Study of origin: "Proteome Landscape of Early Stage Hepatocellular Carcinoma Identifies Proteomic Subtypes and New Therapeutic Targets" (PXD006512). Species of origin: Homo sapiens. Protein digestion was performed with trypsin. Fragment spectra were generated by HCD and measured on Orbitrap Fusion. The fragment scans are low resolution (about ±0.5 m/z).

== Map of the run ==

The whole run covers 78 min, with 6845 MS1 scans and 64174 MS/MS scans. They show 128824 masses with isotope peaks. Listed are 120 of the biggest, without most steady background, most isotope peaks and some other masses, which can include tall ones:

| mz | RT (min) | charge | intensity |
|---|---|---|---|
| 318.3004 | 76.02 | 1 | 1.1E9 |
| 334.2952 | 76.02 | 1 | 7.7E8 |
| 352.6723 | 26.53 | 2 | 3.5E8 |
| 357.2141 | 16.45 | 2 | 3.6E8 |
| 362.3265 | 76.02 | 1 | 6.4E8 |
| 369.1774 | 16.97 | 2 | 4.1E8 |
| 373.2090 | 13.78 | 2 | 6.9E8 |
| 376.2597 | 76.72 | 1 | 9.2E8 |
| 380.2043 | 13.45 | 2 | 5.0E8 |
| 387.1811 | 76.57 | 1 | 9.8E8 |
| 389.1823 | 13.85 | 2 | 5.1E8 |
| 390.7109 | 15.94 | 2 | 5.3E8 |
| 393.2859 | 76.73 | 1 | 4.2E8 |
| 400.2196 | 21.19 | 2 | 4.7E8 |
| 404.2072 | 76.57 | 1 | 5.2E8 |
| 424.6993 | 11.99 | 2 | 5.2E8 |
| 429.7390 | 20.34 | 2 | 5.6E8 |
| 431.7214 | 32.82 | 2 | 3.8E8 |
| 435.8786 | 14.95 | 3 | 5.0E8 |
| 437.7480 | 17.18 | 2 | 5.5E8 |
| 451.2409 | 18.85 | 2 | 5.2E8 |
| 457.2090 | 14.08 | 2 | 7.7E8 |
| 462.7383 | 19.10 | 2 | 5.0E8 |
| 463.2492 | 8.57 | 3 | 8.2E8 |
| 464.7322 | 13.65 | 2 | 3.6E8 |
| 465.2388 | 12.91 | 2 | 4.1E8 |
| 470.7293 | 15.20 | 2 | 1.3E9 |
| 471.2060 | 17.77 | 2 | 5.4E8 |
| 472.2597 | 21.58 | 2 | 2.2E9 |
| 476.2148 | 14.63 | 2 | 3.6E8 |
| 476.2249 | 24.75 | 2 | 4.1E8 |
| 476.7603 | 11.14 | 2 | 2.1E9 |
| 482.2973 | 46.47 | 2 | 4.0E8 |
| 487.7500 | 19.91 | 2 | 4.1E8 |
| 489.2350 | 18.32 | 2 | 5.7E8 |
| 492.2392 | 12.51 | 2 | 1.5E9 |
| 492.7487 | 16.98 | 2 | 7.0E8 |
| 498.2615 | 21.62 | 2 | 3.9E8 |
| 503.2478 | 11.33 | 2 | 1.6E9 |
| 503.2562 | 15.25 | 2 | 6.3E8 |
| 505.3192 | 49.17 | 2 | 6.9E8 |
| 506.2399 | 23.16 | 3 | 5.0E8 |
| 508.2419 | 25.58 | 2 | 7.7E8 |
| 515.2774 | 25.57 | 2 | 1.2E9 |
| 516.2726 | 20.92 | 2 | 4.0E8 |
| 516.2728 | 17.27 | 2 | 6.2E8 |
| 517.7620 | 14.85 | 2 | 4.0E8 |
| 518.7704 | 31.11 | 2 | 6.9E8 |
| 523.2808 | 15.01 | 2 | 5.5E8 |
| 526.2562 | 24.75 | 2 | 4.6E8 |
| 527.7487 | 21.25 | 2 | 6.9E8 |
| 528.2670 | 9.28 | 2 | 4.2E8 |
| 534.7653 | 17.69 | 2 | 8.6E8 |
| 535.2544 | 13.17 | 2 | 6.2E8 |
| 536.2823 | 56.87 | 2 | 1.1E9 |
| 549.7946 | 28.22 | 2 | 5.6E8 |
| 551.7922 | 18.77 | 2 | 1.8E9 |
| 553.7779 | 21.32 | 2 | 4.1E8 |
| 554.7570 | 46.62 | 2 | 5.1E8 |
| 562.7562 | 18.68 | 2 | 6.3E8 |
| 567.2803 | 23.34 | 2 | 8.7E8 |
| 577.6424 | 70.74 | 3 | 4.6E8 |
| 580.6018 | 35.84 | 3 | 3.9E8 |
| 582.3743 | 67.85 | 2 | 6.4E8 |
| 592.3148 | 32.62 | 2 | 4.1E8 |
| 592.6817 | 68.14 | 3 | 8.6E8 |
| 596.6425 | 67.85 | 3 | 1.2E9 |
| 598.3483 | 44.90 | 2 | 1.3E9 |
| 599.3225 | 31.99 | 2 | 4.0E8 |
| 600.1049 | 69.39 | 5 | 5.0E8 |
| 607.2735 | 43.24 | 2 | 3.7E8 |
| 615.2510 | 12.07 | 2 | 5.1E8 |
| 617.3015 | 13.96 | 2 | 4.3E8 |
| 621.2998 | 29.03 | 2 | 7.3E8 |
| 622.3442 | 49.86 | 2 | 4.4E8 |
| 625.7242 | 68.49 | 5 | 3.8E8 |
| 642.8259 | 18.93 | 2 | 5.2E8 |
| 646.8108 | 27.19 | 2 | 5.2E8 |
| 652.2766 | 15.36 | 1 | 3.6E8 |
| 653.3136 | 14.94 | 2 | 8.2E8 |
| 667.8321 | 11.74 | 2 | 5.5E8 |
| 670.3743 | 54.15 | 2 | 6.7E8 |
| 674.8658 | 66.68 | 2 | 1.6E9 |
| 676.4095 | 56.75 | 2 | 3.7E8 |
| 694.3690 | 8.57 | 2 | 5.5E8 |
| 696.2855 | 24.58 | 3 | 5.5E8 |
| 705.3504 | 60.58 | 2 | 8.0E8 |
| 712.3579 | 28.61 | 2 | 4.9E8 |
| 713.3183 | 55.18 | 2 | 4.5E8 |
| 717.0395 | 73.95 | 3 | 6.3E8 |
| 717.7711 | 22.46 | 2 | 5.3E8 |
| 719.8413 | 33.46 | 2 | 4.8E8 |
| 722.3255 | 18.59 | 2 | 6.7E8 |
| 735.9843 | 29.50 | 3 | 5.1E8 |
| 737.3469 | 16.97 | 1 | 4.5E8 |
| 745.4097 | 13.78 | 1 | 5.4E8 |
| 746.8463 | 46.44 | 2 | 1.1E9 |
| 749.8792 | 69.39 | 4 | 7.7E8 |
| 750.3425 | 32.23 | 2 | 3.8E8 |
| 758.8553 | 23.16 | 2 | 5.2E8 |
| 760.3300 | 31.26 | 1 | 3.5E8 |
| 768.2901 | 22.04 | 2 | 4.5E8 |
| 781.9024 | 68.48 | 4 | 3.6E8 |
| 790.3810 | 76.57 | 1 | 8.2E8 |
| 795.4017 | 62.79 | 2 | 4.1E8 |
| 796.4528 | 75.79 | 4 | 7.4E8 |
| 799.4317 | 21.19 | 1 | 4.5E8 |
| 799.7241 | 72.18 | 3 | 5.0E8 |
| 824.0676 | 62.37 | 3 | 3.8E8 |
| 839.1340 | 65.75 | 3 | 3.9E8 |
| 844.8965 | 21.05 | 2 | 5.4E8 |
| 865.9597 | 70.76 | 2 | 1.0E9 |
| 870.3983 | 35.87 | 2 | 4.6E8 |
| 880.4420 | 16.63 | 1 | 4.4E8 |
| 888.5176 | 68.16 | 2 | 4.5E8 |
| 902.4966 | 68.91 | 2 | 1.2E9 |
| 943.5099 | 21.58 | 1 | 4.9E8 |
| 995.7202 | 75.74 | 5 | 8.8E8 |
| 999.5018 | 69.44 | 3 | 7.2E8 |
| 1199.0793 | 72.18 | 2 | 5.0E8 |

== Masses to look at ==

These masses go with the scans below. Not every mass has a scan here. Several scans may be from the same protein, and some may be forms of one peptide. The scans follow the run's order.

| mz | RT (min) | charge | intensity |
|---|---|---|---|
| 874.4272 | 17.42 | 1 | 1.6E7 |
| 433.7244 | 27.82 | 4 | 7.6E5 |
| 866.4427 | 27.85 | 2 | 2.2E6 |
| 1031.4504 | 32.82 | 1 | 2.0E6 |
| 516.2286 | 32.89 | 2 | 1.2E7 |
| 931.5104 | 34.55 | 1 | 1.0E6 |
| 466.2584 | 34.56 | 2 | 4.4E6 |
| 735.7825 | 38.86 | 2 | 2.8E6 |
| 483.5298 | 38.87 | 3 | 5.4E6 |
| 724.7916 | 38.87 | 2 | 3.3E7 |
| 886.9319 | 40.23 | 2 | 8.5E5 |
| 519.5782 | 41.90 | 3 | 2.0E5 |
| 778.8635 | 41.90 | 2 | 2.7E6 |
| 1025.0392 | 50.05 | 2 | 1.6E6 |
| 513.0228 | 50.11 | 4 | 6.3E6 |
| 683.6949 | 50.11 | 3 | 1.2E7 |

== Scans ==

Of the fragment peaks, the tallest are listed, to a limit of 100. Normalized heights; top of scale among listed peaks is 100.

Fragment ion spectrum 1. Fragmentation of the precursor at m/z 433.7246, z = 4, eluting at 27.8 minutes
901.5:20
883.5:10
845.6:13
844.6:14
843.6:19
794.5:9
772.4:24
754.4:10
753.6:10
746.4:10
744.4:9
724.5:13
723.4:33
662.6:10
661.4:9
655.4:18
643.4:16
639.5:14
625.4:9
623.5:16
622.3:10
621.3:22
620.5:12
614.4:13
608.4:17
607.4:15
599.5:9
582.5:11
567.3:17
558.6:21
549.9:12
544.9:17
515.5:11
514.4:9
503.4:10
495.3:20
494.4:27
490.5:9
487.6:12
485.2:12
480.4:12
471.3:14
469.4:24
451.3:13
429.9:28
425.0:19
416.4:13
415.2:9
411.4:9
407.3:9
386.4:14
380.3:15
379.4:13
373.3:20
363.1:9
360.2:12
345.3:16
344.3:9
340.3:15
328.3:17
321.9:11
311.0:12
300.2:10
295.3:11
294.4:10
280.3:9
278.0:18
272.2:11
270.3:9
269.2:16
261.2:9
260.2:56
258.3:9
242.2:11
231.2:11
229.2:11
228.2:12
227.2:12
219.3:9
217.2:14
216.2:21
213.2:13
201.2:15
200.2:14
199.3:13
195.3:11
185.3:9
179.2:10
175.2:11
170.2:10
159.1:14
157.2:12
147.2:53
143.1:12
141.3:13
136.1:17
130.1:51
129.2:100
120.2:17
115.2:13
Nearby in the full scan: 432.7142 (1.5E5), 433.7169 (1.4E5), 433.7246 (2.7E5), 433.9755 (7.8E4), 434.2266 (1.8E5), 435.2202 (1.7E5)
Interpretation: SKEEIRDEEENIIK, very high
Matched peaks:
129.2 y1-18
260.2 y2
147.2 y1
494.4 b8^2
216.2 b2
373.3 y3
623.5 b10^2
345.3 b3

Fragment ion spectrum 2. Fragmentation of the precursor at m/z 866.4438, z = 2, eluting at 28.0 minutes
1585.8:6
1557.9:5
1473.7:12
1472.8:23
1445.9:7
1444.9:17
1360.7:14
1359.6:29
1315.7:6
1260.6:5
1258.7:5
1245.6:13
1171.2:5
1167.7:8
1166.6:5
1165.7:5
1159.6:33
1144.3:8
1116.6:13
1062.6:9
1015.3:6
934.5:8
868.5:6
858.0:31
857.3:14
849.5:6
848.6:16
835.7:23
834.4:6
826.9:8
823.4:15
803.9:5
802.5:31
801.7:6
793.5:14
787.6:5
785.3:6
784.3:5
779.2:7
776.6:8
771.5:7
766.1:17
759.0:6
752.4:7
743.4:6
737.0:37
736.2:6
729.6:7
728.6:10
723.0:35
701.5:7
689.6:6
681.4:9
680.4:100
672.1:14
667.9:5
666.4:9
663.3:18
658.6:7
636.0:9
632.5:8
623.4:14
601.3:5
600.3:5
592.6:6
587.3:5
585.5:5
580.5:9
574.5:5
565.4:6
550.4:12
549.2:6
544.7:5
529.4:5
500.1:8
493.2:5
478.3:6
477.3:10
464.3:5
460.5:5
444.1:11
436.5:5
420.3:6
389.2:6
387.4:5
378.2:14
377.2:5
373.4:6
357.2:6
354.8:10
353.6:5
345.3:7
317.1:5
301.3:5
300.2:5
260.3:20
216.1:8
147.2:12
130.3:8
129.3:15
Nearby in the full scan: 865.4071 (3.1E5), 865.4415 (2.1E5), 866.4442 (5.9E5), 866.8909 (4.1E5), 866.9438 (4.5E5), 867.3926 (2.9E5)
The same neutral mass as scan 1, at another charge and at about the same time. Shared peaks include scan 1's b2, b3, b10^2, y1, y2 and y3.
Interpretation: SKEEIRDEEENIIK, very high
Matched peaks:
680.4 b11^2
737.0 b12^2
1359.6 b11
1472.8 b12
260.3 y2
129.3 y1-18
823.4 y13^2
623.4 b10^2
1360.7 b11+i
793.5 b13^2
1116.6 b9
1245.6 b10
147.2 y1
1473.7 b12+i
216.1 b2
345.3 b3
1585.8 b13
373.4 y3
759.0 y12^2
743.4 b6
317.1 a3
1258.7 y10
587.3 b5
1557.9 a13

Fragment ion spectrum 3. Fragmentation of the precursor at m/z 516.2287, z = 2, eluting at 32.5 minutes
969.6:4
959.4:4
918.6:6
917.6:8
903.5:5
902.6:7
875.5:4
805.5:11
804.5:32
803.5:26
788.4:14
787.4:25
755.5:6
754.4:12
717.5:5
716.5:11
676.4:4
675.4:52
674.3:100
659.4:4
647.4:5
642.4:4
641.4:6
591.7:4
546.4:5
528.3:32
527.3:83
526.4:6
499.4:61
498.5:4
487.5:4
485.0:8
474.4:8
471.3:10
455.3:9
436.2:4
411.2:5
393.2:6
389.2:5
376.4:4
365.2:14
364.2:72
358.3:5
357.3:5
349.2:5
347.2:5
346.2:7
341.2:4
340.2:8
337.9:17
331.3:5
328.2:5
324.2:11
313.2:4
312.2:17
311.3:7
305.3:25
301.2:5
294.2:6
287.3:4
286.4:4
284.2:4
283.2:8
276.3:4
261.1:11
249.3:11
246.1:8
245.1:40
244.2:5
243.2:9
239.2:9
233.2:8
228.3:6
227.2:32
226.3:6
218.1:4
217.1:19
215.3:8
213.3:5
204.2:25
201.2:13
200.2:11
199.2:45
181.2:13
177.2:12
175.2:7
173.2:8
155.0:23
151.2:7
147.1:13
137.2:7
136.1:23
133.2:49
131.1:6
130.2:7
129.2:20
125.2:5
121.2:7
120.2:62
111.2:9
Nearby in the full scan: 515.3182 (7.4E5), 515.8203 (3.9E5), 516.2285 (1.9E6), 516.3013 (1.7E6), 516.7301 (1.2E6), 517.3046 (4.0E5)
Interpretation: EDIFYC[Carbamidomethyl]GK, very high
Matched peaks:
674.3 y5
527.3 y4
364.2 y3
120.2 immonium F
675.4 y5+i
245.1 b2
528.3 y4+i
227.2 b2-18
204.2 y2
787.4 y6
136.1 immonium Y
129.2 y1-18
217.1 a2
337.9 y5^2
788.4 y6+i
365.2 y3+i
147.1 y1
340.2 b3-18
346.2 y3-18

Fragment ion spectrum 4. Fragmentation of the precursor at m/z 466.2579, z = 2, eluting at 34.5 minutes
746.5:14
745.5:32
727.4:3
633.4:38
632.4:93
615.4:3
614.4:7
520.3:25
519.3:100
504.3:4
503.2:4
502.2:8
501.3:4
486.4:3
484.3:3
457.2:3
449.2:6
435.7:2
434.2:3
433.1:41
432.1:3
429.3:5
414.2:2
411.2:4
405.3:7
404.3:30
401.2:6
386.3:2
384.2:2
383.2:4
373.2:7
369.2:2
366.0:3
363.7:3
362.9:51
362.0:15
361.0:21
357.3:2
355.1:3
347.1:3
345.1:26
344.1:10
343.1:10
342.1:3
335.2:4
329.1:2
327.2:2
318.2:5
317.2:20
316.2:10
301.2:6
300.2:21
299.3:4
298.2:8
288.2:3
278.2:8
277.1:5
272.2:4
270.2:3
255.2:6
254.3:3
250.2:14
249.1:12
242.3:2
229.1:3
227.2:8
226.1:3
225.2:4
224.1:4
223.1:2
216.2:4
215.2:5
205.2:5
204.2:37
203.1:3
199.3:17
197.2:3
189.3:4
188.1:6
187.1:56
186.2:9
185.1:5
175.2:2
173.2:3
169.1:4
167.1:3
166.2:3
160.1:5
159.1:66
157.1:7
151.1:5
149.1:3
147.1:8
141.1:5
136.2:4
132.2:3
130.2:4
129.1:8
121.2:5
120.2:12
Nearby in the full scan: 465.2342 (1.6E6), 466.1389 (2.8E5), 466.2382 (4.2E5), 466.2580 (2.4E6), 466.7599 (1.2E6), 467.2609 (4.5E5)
Interpretation: DALLN[Deamidated]SLGK, very high
Matched peaks:
519.3 y5
632.4 y6
159.1 a2
187.1 b2
633.4 y6+i
204.2 y2
745.5 y7
404.3 y4
520.3 y5+i
300.2 b3
317.2 y3
746.5 y7+i
186.2 y2-18
129.1 y1-18
147.1 y1
614.4 y6-18
405.3 y4+i
501.3 y5-18
169.1 b2-18
272.2 a3
727.4 y7-18
386.3 y4-18

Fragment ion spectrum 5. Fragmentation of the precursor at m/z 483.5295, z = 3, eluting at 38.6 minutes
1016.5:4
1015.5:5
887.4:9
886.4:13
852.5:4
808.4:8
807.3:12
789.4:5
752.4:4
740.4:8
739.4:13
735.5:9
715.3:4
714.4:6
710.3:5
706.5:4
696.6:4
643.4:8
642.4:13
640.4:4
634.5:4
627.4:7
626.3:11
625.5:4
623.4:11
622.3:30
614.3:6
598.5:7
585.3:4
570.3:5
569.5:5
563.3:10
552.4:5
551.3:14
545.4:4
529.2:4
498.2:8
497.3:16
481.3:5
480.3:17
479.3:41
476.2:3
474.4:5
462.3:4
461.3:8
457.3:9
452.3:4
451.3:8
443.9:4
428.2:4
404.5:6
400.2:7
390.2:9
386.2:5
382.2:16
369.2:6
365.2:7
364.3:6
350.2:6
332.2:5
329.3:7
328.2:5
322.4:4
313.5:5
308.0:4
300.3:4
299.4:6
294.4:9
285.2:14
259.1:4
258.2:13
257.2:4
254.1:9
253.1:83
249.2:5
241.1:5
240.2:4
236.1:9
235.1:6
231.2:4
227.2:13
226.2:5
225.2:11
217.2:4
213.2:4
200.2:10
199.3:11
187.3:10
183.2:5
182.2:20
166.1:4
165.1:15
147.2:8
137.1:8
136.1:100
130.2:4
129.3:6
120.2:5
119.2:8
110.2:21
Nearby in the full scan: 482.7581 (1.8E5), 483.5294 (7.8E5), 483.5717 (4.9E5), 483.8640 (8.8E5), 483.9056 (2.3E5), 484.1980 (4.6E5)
Interpretation: DHPEYPFHDEY, very high
Matched peaks:
136.1 immonium Y
253.1 b2
479.3 b4
110.2 immonium H
182.2 y1
480.3 b4+i
739.4 b6
886.4 b7
642.4 b5
807.3 y6
225.2 a2
563.3 y4
887.4 b7+i
461.3 b4-18
740.4 b6+i
808.4 y6+i
350.2 b3
235.1 b2-18
710.3 y5
332.2 b3-18
462.3 b4-18+i

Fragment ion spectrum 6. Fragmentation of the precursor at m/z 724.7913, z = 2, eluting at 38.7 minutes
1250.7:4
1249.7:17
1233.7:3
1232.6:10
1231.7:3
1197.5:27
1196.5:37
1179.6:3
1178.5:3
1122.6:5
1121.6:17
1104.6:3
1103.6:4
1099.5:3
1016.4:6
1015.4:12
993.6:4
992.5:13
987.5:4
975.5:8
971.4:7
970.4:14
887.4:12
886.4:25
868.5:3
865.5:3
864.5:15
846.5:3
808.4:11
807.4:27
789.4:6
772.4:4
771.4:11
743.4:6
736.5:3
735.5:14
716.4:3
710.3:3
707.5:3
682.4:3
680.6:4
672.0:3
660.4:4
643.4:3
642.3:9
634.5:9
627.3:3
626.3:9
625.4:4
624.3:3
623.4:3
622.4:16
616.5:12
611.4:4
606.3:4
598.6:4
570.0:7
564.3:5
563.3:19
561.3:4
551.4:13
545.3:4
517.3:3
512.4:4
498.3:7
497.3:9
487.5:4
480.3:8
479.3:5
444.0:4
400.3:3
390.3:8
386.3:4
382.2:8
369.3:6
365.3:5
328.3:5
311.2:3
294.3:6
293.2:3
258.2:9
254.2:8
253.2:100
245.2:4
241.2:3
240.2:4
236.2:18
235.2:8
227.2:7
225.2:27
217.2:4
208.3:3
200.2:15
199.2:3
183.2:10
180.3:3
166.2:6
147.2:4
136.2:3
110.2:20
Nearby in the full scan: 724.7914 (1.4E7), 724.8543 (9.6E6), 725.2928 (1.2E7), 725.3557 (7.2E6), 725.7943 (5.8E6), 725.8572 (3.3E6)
The same neutral mass as scan 5, in a different charge state and at about the same time. Shared peaks include scan 5's b2, b4, b5, b7, y4, y5 and y6.
Interpretation: DHPEYPFHDEY, very high
Matched peaks:
253.2 b2
1196.5 y9
225.2 a2
1197.5 y9+i
807.4 y6
886.4 b7
110.2 immonium H
563.3 y4
236.2 b2-17
970.4 y7
887.4 b7+i
808.4 y6+i
634.5 b10^2
642.3 b5
235.2 b2-18
971.4 y7+i
789.4 y6-18
479.3 b4
564.3 y4+i
545.3 y4-18
643.4 b5+i
1099.5 y8
136.2 immonium Y
710.3 y5
1178.5 y9-18
293.2 y2-18
868.5 b7-18
311.2 y2
1179.6 y9-18+i

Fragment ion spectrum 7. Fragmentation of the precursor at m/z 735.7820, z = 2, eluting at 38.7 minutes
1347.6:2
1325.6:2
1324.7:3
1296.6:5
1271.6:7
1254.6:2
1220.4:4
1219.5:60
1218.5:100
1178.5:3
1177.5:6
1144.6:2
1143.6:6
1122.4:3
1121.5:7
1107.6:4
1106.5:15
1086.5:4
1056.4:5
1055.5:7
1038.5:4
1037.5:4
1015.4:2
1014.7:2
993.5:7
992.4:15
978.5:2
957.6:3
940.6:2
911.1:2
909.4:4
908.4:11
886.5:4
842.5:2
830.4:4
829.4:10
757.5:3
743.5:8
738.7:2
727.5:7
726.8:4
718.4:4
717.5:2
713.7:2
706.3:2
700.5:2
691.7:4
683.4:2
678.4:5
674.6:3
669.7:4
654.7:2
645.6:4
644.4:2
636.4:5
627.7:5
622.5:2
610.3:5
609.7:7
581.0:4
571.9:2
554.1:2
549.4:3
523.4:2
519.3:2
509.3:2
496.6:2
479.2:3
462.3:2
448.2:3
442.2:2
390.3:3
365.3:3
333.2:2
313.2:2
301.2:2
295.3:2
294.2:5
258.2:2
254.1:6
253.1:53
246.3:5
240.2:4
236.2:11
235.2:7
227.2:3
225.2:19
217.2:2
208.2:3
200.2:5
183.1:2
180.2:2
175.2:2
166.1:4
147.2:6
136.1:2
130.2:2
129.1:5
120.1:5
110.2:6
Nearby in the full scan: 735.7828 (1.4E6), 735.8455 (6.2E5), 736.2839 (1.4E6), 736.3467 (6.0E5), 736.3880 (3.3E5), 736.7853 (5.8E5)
Against scan 6, the neutral mass is about 21.98 Da heavier. Shared peaks include scan 6's b2, b4 and b7. Moved by the same mass: that scan's y6 to 829.4, y7 to 992.4, y8 to 1121.5, y9 to 1218.5.
Interpretation: DHPEYPFHDEY, carrying a sodium ion in place of a proton (+21.982 Da) at an undetermined site, high
Matched peaks:
1218.5 y9
1219.5 y9+i
253.1 b2
225.2 a2
992.4 y7
236.2 b2-17
829.4 y6
1271.6 b10-18
993.5 y7+i
1121.5 y8
235.2 b2-18
110.2 immonium H
120.1 immonium F
886.5 b7
830.4 y6+i
1122.4 y8+i
448.2 y3
479.2 b4
136.1 immonium Y

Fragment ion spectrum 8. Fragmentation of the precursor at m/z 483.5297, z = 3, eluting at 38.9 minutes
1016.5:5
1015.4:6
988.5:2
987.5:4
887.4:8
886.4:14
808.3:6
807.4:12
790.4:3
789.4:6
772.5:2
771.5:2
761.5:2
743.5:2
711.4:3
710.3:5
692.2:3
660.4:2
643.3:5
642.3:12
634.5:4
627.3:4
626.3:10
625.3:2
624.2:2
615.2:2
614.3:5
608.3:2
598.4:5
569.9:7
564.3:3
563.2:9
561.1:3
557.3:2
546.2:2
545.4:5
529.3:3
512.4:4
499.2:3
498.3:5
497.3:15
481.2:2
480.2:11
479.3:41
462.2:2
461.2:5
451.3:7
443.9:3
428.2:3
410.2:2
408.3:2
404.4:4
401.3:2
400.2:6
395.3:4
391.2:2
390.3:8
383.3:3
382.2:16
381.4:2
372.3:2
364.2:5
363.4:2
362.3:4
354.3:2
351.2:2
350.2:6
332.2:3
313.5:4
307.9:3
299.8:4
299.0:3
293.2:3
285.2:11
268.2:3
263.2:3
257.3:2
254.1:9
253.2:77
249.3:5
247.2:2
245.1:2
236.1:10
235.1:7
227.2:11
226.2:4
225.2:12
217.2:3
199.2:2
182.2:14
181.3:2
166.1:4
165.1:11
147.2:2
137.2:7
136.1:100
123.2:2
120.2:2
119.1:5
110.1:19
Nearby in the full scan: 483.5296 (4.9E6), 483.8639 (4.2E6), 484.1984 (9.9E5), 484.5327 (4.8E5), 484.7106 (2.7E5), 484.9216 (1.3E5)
Same precursor as scan 5 and at about the same time. Shared peaks include that scan's b3, b4, b5, b7, y1, y4, y5 and y6.
Interpretation: DHPEYPFHDEY, very high
Matched peaks:
136.1 immonium Y
253.2 b2
479.3 b4
110.1 immonium H
182.2 y1
886.4 b7
225.2 a2
642.3 b5
807.4 y6
480.2 b4+i
165.1 y1-17
236.1 b2-17
563.2 y4
887.4 b7+i
235.1 b2-18
808.3 y6+i
350.2 b3
710.3 y5
643.3 b5+i
564.3 y4+i
293.2 y2-18
332.2 b3-18
351.2 b3+i

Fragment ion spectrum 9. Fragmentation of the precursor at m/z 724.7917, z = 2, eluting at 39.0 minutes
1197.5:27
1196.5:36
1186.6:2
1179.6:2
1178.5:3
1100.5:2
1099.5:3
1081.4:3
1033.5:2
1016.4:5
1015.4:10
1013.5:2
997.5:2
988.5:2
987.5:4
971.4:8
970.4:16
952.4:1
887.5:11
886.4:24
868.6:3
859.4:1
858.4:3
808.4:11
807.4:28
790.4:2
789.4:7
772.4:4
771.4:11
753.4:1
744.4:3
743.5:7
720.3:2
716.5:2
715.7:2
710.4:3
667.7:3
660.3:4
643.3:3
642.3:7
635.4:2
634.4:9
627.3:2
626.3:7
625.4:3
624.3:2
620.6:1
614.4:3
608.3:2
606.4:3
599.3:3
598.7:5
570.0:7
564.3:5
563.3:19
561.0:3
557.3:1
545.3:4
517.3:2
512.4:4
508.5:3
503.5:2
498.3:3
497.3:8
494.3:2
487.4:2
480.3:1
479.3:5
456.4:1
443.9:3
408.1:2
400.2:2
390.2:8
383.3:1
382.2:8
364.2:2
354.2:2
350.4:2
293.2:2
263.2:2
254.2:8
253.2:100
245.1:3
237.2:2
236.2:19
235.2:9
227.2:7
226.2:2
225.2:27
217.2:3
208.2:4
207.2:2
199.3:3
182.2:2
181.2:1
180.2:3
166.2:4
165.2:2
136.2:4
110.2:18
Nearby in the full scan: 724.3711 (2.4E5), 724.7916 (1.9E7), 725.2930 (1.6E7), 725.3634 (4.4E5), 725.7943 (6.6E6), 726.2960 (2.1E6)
Same precursor as scan 6 and at about the same time. The peaks in common include that scan's b7, b10^2, y4, y5, y6, y7, y8 and y9.
Interpretation: DHPEYPFHDEY, very high
Matched peaks:
253.2 b2
1196.5 y9
807.4 y6
225.2 a2
1197.5 y9+i
886.4 b7
236.2 b2-17
563.3 y4
110.2 immonium H
970.4 y7
808.4 y6+i
887.5 b7+i
634.4 b10^2
235.2 b2-18
971.4 y7+i
642.3 b5
789.4 y6-18
479.3 b4
564.3 y4+i
136.2 immonium Y
545.3 y4-18
710.4 y5
1099.5 y8
1178.5 y9-18
614.4 a5
858.4 a7
1081.4 y8-18
643.3 b5+i
293.2 y2-18
624.3 b5-18
1179.6 y9-18+i
182.2 y1
1100.5 y8+i
790.4 y6-18+i
480.3 b4+i

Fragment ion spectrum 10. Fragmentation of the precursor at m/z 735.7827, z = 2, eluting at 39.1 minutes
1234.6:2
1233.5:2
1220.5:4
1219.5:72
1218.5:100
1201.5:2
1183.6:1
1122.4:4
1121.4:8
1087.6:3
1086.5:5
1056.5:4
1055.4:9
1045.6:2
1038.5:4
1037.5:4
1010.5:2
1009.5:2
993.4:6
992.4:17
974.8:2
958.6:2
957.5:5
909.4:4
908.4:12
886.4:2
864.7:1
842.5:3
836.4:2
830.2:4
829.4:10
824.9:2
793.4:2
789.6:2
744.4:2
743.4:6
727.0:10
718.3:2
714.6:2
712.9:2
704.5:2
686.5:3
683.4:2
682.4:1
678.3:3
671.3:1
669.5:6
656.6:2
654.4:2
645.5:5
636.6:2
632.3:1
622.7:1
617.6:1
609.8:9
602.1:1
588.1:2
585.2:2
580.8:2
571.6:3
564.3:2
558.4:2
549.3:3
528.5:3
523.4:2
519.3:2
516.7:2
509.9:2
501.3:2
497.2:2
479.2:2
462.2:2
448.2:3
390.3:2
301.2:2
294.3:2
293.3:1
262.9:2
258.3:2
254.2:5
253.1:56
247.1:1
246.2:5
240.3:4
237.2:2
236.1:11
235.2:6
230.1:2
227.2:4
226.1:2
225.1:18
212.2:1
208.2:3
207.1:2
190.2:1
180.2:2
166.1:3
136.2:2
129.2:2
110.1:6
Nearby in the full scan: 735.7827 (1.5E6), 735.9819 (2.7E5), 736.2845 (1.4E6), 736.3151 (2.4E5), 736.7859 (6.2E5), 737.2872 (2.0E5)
The same precursor as scan 7 and at about the same time. Shared peaks include scan 7's b2, b4, b7, y3, y6, y7, y8 and y9.
Interpretation: DHPEYPFHDEY and a sodium ion in place of a proton (+21.982 Da), position not fixed by the fragments, high
Matched peaks:
1218.5 y9
1219.5 y9+i
253.1 b2
225.1 a2
992.4 y7
236.1 b2-17
829.4 y6
727.0 precursor-18^2
609.8 y9^2
1121.4 y8
235.2 b2-18
110.1 immonium H
993.4 y7+i
830.2 y6+i
1122.4 y8+i
678.3 y10^2
448.2 y3
136.2 immonium Y
479.2 b4
886.4 b7
585.2 y4

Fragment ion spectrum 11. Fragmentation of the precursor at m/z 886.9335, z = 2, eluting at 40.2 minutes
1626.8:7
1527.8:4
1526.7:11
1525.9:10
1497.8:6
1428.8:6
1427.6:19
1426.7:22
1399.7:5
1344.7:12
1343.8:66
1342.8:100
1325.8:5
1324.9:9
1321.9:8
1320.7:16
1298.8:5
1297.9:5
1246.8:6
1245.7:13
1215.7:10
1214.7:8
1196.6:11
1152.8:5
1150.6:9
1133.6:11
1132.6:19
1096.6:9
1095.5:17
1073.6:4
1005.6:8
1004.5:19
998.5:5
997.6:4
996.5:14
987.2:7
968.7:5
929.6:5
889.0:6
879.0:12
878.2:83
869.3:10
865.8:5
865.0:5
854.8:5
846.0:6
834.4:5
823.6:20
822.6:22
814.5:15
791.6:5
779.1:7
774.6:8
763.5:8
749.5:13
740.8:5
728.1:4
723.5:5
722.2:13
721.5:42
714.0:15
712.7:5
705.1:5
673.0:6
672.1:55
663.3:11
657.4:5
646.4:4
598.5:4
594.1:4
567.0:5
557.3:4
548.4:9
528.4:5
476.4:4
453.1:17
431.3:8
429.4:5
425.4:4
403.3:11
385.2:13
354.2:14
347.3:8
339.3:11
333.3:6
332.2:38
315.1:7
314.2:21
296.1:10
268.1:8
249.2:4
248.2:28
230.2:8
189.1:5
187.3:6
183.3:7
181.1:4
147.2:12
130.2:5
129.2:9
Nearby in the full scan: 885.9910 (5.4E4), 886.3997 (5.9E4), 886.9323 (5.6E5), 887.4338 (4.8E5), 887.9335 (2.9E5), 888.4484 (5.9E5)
Interpretation: ESDVPLKTEEFEVTK with a sodium ion in place of a proton (+21.982 Da) (unlocalised), high
Matched peaks:
1342.8 y11
878.2 precursor-18^2
1343.8 y11+i
672.1 y11^2
721.5 y12^2
332.2 b3
248.2 y2
822.6 y14^2
1426.7 b12
314.2 b3-18
1132.6 y9
1427.6 b12+i
1004.5 y8
714.0 b12^2
385.2 b7^2
1245.7 y10
147.2 y1
403.3 a4
1526.7 b13+i
1133.6 y9+i
1525.9 b13
129.2 y1-18
1150.6 b10
347.3 y3
431.3 b4
1005.6 y8+i
230.2 y2-18
774.6 y6
779.1 y13^2
1497.8 a13
1246.8 y10+i
528.4 b5
189.1 a2
476.4 y4

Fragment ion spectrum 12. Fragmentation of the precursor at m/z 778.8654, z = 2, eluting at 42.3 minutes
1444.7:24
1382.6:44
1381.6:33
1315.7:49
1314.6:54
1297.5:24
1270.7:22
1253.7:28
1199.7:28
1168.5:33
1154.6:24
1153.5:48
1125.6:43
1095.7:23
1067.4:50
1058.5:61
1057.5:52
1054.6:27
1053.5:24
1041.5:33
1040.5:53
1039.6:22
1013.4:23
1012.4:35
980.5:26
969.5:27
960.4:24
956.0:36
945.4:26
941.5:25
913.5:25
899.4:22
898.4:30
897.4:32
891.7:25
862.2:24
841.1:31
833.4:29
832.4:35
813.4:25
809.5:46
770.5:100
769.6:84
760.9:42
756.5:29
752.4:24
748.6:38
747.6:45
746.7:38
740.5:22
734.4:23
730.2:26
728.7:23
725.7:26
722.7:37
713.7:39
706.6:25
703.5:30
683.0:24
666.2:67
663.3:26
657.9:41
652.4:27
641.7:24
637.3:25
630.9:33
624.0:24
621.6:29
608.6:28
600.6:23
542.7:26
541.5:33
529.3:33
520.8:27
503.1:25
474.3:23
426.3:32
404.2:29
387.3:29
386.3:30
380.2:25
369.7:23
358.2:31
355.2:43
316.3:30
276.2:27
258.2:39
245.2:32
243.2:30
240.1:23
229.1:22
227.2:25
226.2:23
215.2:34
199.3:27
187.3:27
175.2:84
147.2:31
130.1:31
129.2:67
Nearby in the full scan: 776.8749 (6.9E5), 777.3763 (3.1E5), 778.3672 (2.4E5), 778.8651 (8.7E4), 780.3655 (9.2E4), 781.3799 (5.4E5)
Interpretation: IEDGNDFGVAIQEK with a sodium ion in place of a proton (+21.982 Da) (unlocalised), high
Matched peaks:
769.6 precursor-18^2
666.2 b6
129.2 y1-18
1314.6 y12
1040.5 b10
1315.7 y12+i
1153.5 b11
657.9 y12^2
215.2 a2
529.3 b5
1041.5 b10+i
358.2 b3
147.2 y1
243.2 b2
404.2 y3
1199.7 y11
276.2 y2
969.5 b9
813.4 b7
891.7 y8
1154.6 b11+i
1297.5 y12-17
600.6 y11^2

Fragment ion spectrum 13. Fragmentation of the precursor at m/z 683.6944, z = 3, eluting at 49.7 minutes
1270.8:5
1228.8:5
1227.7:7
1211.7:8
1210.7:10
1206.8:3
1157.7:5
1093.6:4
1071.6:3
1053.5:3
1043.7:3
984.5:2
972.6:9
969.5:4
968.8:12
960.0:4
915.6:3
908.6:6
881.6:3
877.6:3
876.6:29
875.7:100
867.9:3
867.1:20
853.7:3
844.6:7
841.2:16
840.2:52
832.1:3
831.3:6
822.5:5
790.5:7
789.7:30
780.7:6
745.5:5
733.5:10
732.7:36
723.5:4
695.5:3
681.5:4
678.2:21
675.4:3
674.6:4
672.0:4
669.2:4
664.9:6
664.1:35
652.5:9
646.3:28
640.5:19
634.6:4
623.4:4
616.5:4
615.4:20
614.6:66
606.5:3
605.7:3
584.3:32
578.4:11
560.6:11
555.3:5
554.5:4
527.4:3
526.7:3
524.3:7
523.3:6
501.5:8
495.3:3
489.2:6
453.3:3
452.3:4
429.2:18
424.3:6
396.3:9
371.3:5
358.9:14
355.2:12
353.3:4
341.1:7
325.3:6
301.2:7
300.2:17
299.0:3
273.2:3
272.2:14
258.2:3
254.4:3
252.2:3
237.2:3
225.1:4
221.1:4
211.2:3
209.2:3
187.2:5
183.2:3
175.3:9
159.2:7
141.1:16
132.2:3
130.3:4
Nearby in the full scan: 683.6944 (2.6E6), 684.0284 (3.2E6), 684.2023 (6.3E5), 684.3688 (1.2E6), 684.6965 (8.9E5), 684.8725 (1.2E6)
Interpretation: LWATNHVPEMVRPTLER, very high
Matched peaks:
875.7 y15^2
614.6 y10^2
840.2 y14^2
732.7 y12^2
664.1 y11^2
584.3 y15^3
789.7 y13^2
646.3 y16^3
300.2 b2
272.2 a2
968.8 y16^2
560.6 y14^3
1210.7 y10-17
175.3 y1
1211.7 y10-17+i
159.2 immonium W
1227.7 y10
1228.8 y10+i
371.3 b3
822.5 b7

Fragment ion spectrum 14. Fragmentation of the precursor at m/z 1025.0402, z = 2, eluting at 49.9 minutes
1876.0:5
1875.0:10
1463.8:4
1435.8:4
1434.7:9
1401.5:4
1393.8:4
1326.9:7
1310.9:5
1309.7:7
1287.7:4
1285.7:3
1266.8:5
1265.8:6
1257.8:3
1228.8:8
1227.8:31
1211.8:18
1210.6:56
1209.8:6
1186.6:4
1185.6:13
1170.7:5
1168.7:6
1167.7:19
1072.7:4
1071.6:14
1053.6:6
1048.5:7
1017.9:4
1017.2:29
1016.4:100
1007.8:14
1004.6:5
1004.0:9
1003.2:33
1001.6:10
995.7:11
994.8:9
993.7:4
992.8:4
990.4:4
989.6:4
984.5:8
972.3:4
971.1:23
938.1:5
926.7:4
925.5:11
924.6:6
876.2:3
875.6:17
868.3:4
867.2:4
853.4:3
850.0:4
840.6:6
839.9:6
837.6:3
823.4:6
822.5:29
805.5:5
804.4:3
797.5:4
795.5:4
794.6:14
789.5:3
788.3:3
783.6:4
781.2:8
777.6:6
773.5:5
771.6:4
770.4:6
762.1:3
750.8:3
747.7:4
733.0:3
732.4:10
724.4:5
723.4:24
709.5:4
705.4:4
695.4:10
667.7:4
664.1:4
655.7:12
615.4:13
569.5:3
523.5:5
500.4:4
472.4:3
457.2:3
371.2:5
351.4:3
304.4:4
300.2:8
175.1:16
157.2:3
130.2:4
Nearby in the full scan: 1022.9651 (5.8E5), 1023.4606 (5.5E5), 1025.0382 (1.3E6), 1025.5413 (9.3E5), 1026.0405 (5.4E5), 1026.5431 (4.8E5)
The same neutral mass as scan 13, at another charge and at about the same time. The peaks in common include scan 13's b3, b7, y1, y10, y11^2, y12^2, y13^2 and y15^2.
Interpretation: LWATNHVPEMVRPTLER, very high
Matched peaks:
1016.4 precursor-18^2
1210.6 y10-17
1227.8 y10
822.5 b7
723.4 b6
1211.8 y10-17+i
875.6 y15^2
175.1 y1
794.6 a7
615.4 y5
1875.0 b16
1001.6 y8
695.4 a6
732.4 y12^2
1434.7 b12
1228.8 y10+i
300.2 b2
1309.7 y11-17
1048.5 b9
823.4 b7+i
1209.8 y10-18
805.5 b7-17
1310.9 y11-17+i
1876.0 b16+i
371.2 b3
724.4 b6+i
705.4 b6-18
500.4 y4-18
1463.8 y12
1435.8 b12+i
664.1 y11^2
789.5 y13^2
472.4 b4
157.2 y1-18
804.4 b7-18

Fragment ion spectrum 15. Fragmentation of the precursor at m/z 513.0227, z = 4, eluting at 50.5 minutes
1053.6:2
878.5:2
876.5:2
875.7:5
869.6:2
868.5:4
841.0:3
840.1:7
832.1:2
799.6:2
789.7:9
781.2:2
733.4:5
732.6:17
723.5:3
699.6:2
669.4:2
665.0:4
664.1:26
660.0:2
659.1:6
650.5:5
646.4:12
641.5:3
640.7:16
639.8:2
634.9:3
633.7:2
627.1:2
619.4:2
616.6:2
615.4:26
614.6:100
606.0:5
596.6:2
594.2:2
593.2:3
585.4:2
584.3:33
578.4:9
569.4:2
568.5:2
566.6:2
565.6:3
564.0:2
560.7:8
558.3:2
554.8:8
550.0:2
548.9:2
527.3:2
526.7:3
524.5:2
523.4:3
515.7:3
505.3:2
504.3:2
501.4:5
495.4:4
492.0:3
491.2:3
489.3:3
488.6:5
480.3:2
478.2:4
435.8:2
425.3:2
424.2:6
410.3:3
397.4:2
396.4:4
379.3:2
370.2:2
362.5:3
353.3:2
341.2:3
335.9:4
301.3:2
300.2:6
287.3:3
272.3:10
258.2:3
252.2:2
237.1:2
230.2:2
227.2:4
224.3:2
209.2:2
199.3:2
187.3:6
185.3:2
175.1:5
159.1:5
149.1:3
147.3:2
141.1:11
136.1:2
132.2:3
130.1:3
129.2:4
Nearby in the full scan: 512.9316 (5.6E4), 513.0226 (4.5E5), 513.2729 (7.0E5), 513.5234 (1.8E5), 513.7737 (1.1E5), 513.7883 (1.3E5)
The same neutral mass as scan 13, in a different charge state. Recurring here: scan 13's y10^2, y11^2, y12^2, y13^2, y14^2, y14^3, y15^3 and y16^3.
Interpretation: LWATNHVPEMVRPTLER, very high
Matched peaks:
614.6 y10^2
584.3 y15^3
664.1 y11^2
732.6 y12^2
646.4 y16^3
272.3 a2
789.7 y13^2
578.4 y15-18^3 or y15-17^3
560.7 y14^3
840.1 y14^2
300.2 b2
159.1 immonium W
175.1 y1

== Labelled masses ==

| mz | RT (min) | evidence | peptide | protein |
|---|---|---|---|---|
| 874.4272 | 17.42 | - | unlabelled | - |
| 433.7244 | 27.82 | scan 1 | SKEEIRDEEENIIK | DNAJC25 |
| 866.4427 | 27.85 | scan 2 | SKEEIRDEEENIIK | DNAJC25 |
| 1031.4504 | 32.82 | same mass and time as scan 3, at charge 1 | EDIFYC[Carbamidomethyl]GK | AKR1D1 |
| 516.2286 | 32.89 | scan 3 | EDIFYC[Carbamidomethyl]GK | AKR1D1 |
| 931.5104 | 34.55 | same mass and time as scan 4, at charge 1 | DALLN[Deamidated]SLGK | AKR1D1 |
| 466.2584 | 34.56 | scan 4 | DALLN[Deamidated]SLGK | AKR1D1 |
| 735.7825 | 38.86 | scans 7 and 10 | DHPEYPFHDEY, carrying a sodium ion in place of a proton (+21.982 Da) at an undetermined site | AKR1D1 |
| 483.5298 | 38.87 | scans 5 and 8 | DHPEYPFHDEY | AKR1D1 |
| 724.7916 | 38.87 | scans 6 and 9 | DHPEYPFHDEY | AKR1D1 |
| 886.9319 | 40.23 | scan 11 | ESDVPLKTEEFEVTK plus a sodium ion in place of a proton (+21.982 Da), site not determined | MYDGF |
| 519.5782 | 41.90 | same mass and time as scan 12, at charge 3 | IEDGNDFGVAIQEK with a sodium ion in place of a proton (+21.982 Da); the site is not settled | PSME2 |
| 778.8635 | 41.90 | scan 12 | IEDGNDFGVAIQEK with a sodium ion in place of a proton (+21.982 Da) (unlocalised) | PSME2 |
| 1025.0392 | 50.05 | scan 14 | LWATNHVPEMVRPTLER | AKR1D1 |
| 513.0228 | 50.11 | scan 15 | LWATNHVPEMVRPTLER | AKR1D1 |
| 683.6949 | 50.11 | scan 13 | LWATNHVPEMVRPTLER | AKR1D1 |

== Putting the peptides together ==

- Scans 3, 4, 5, 6, 7, 8, 9, 10, 13, 14 and 15: 4 peptides of Aldo-keto reductase family 1 member D1 (AKR1D1, P51857). These scans cover residues 80-104, 241-249 and 316-326 of its 326 residues.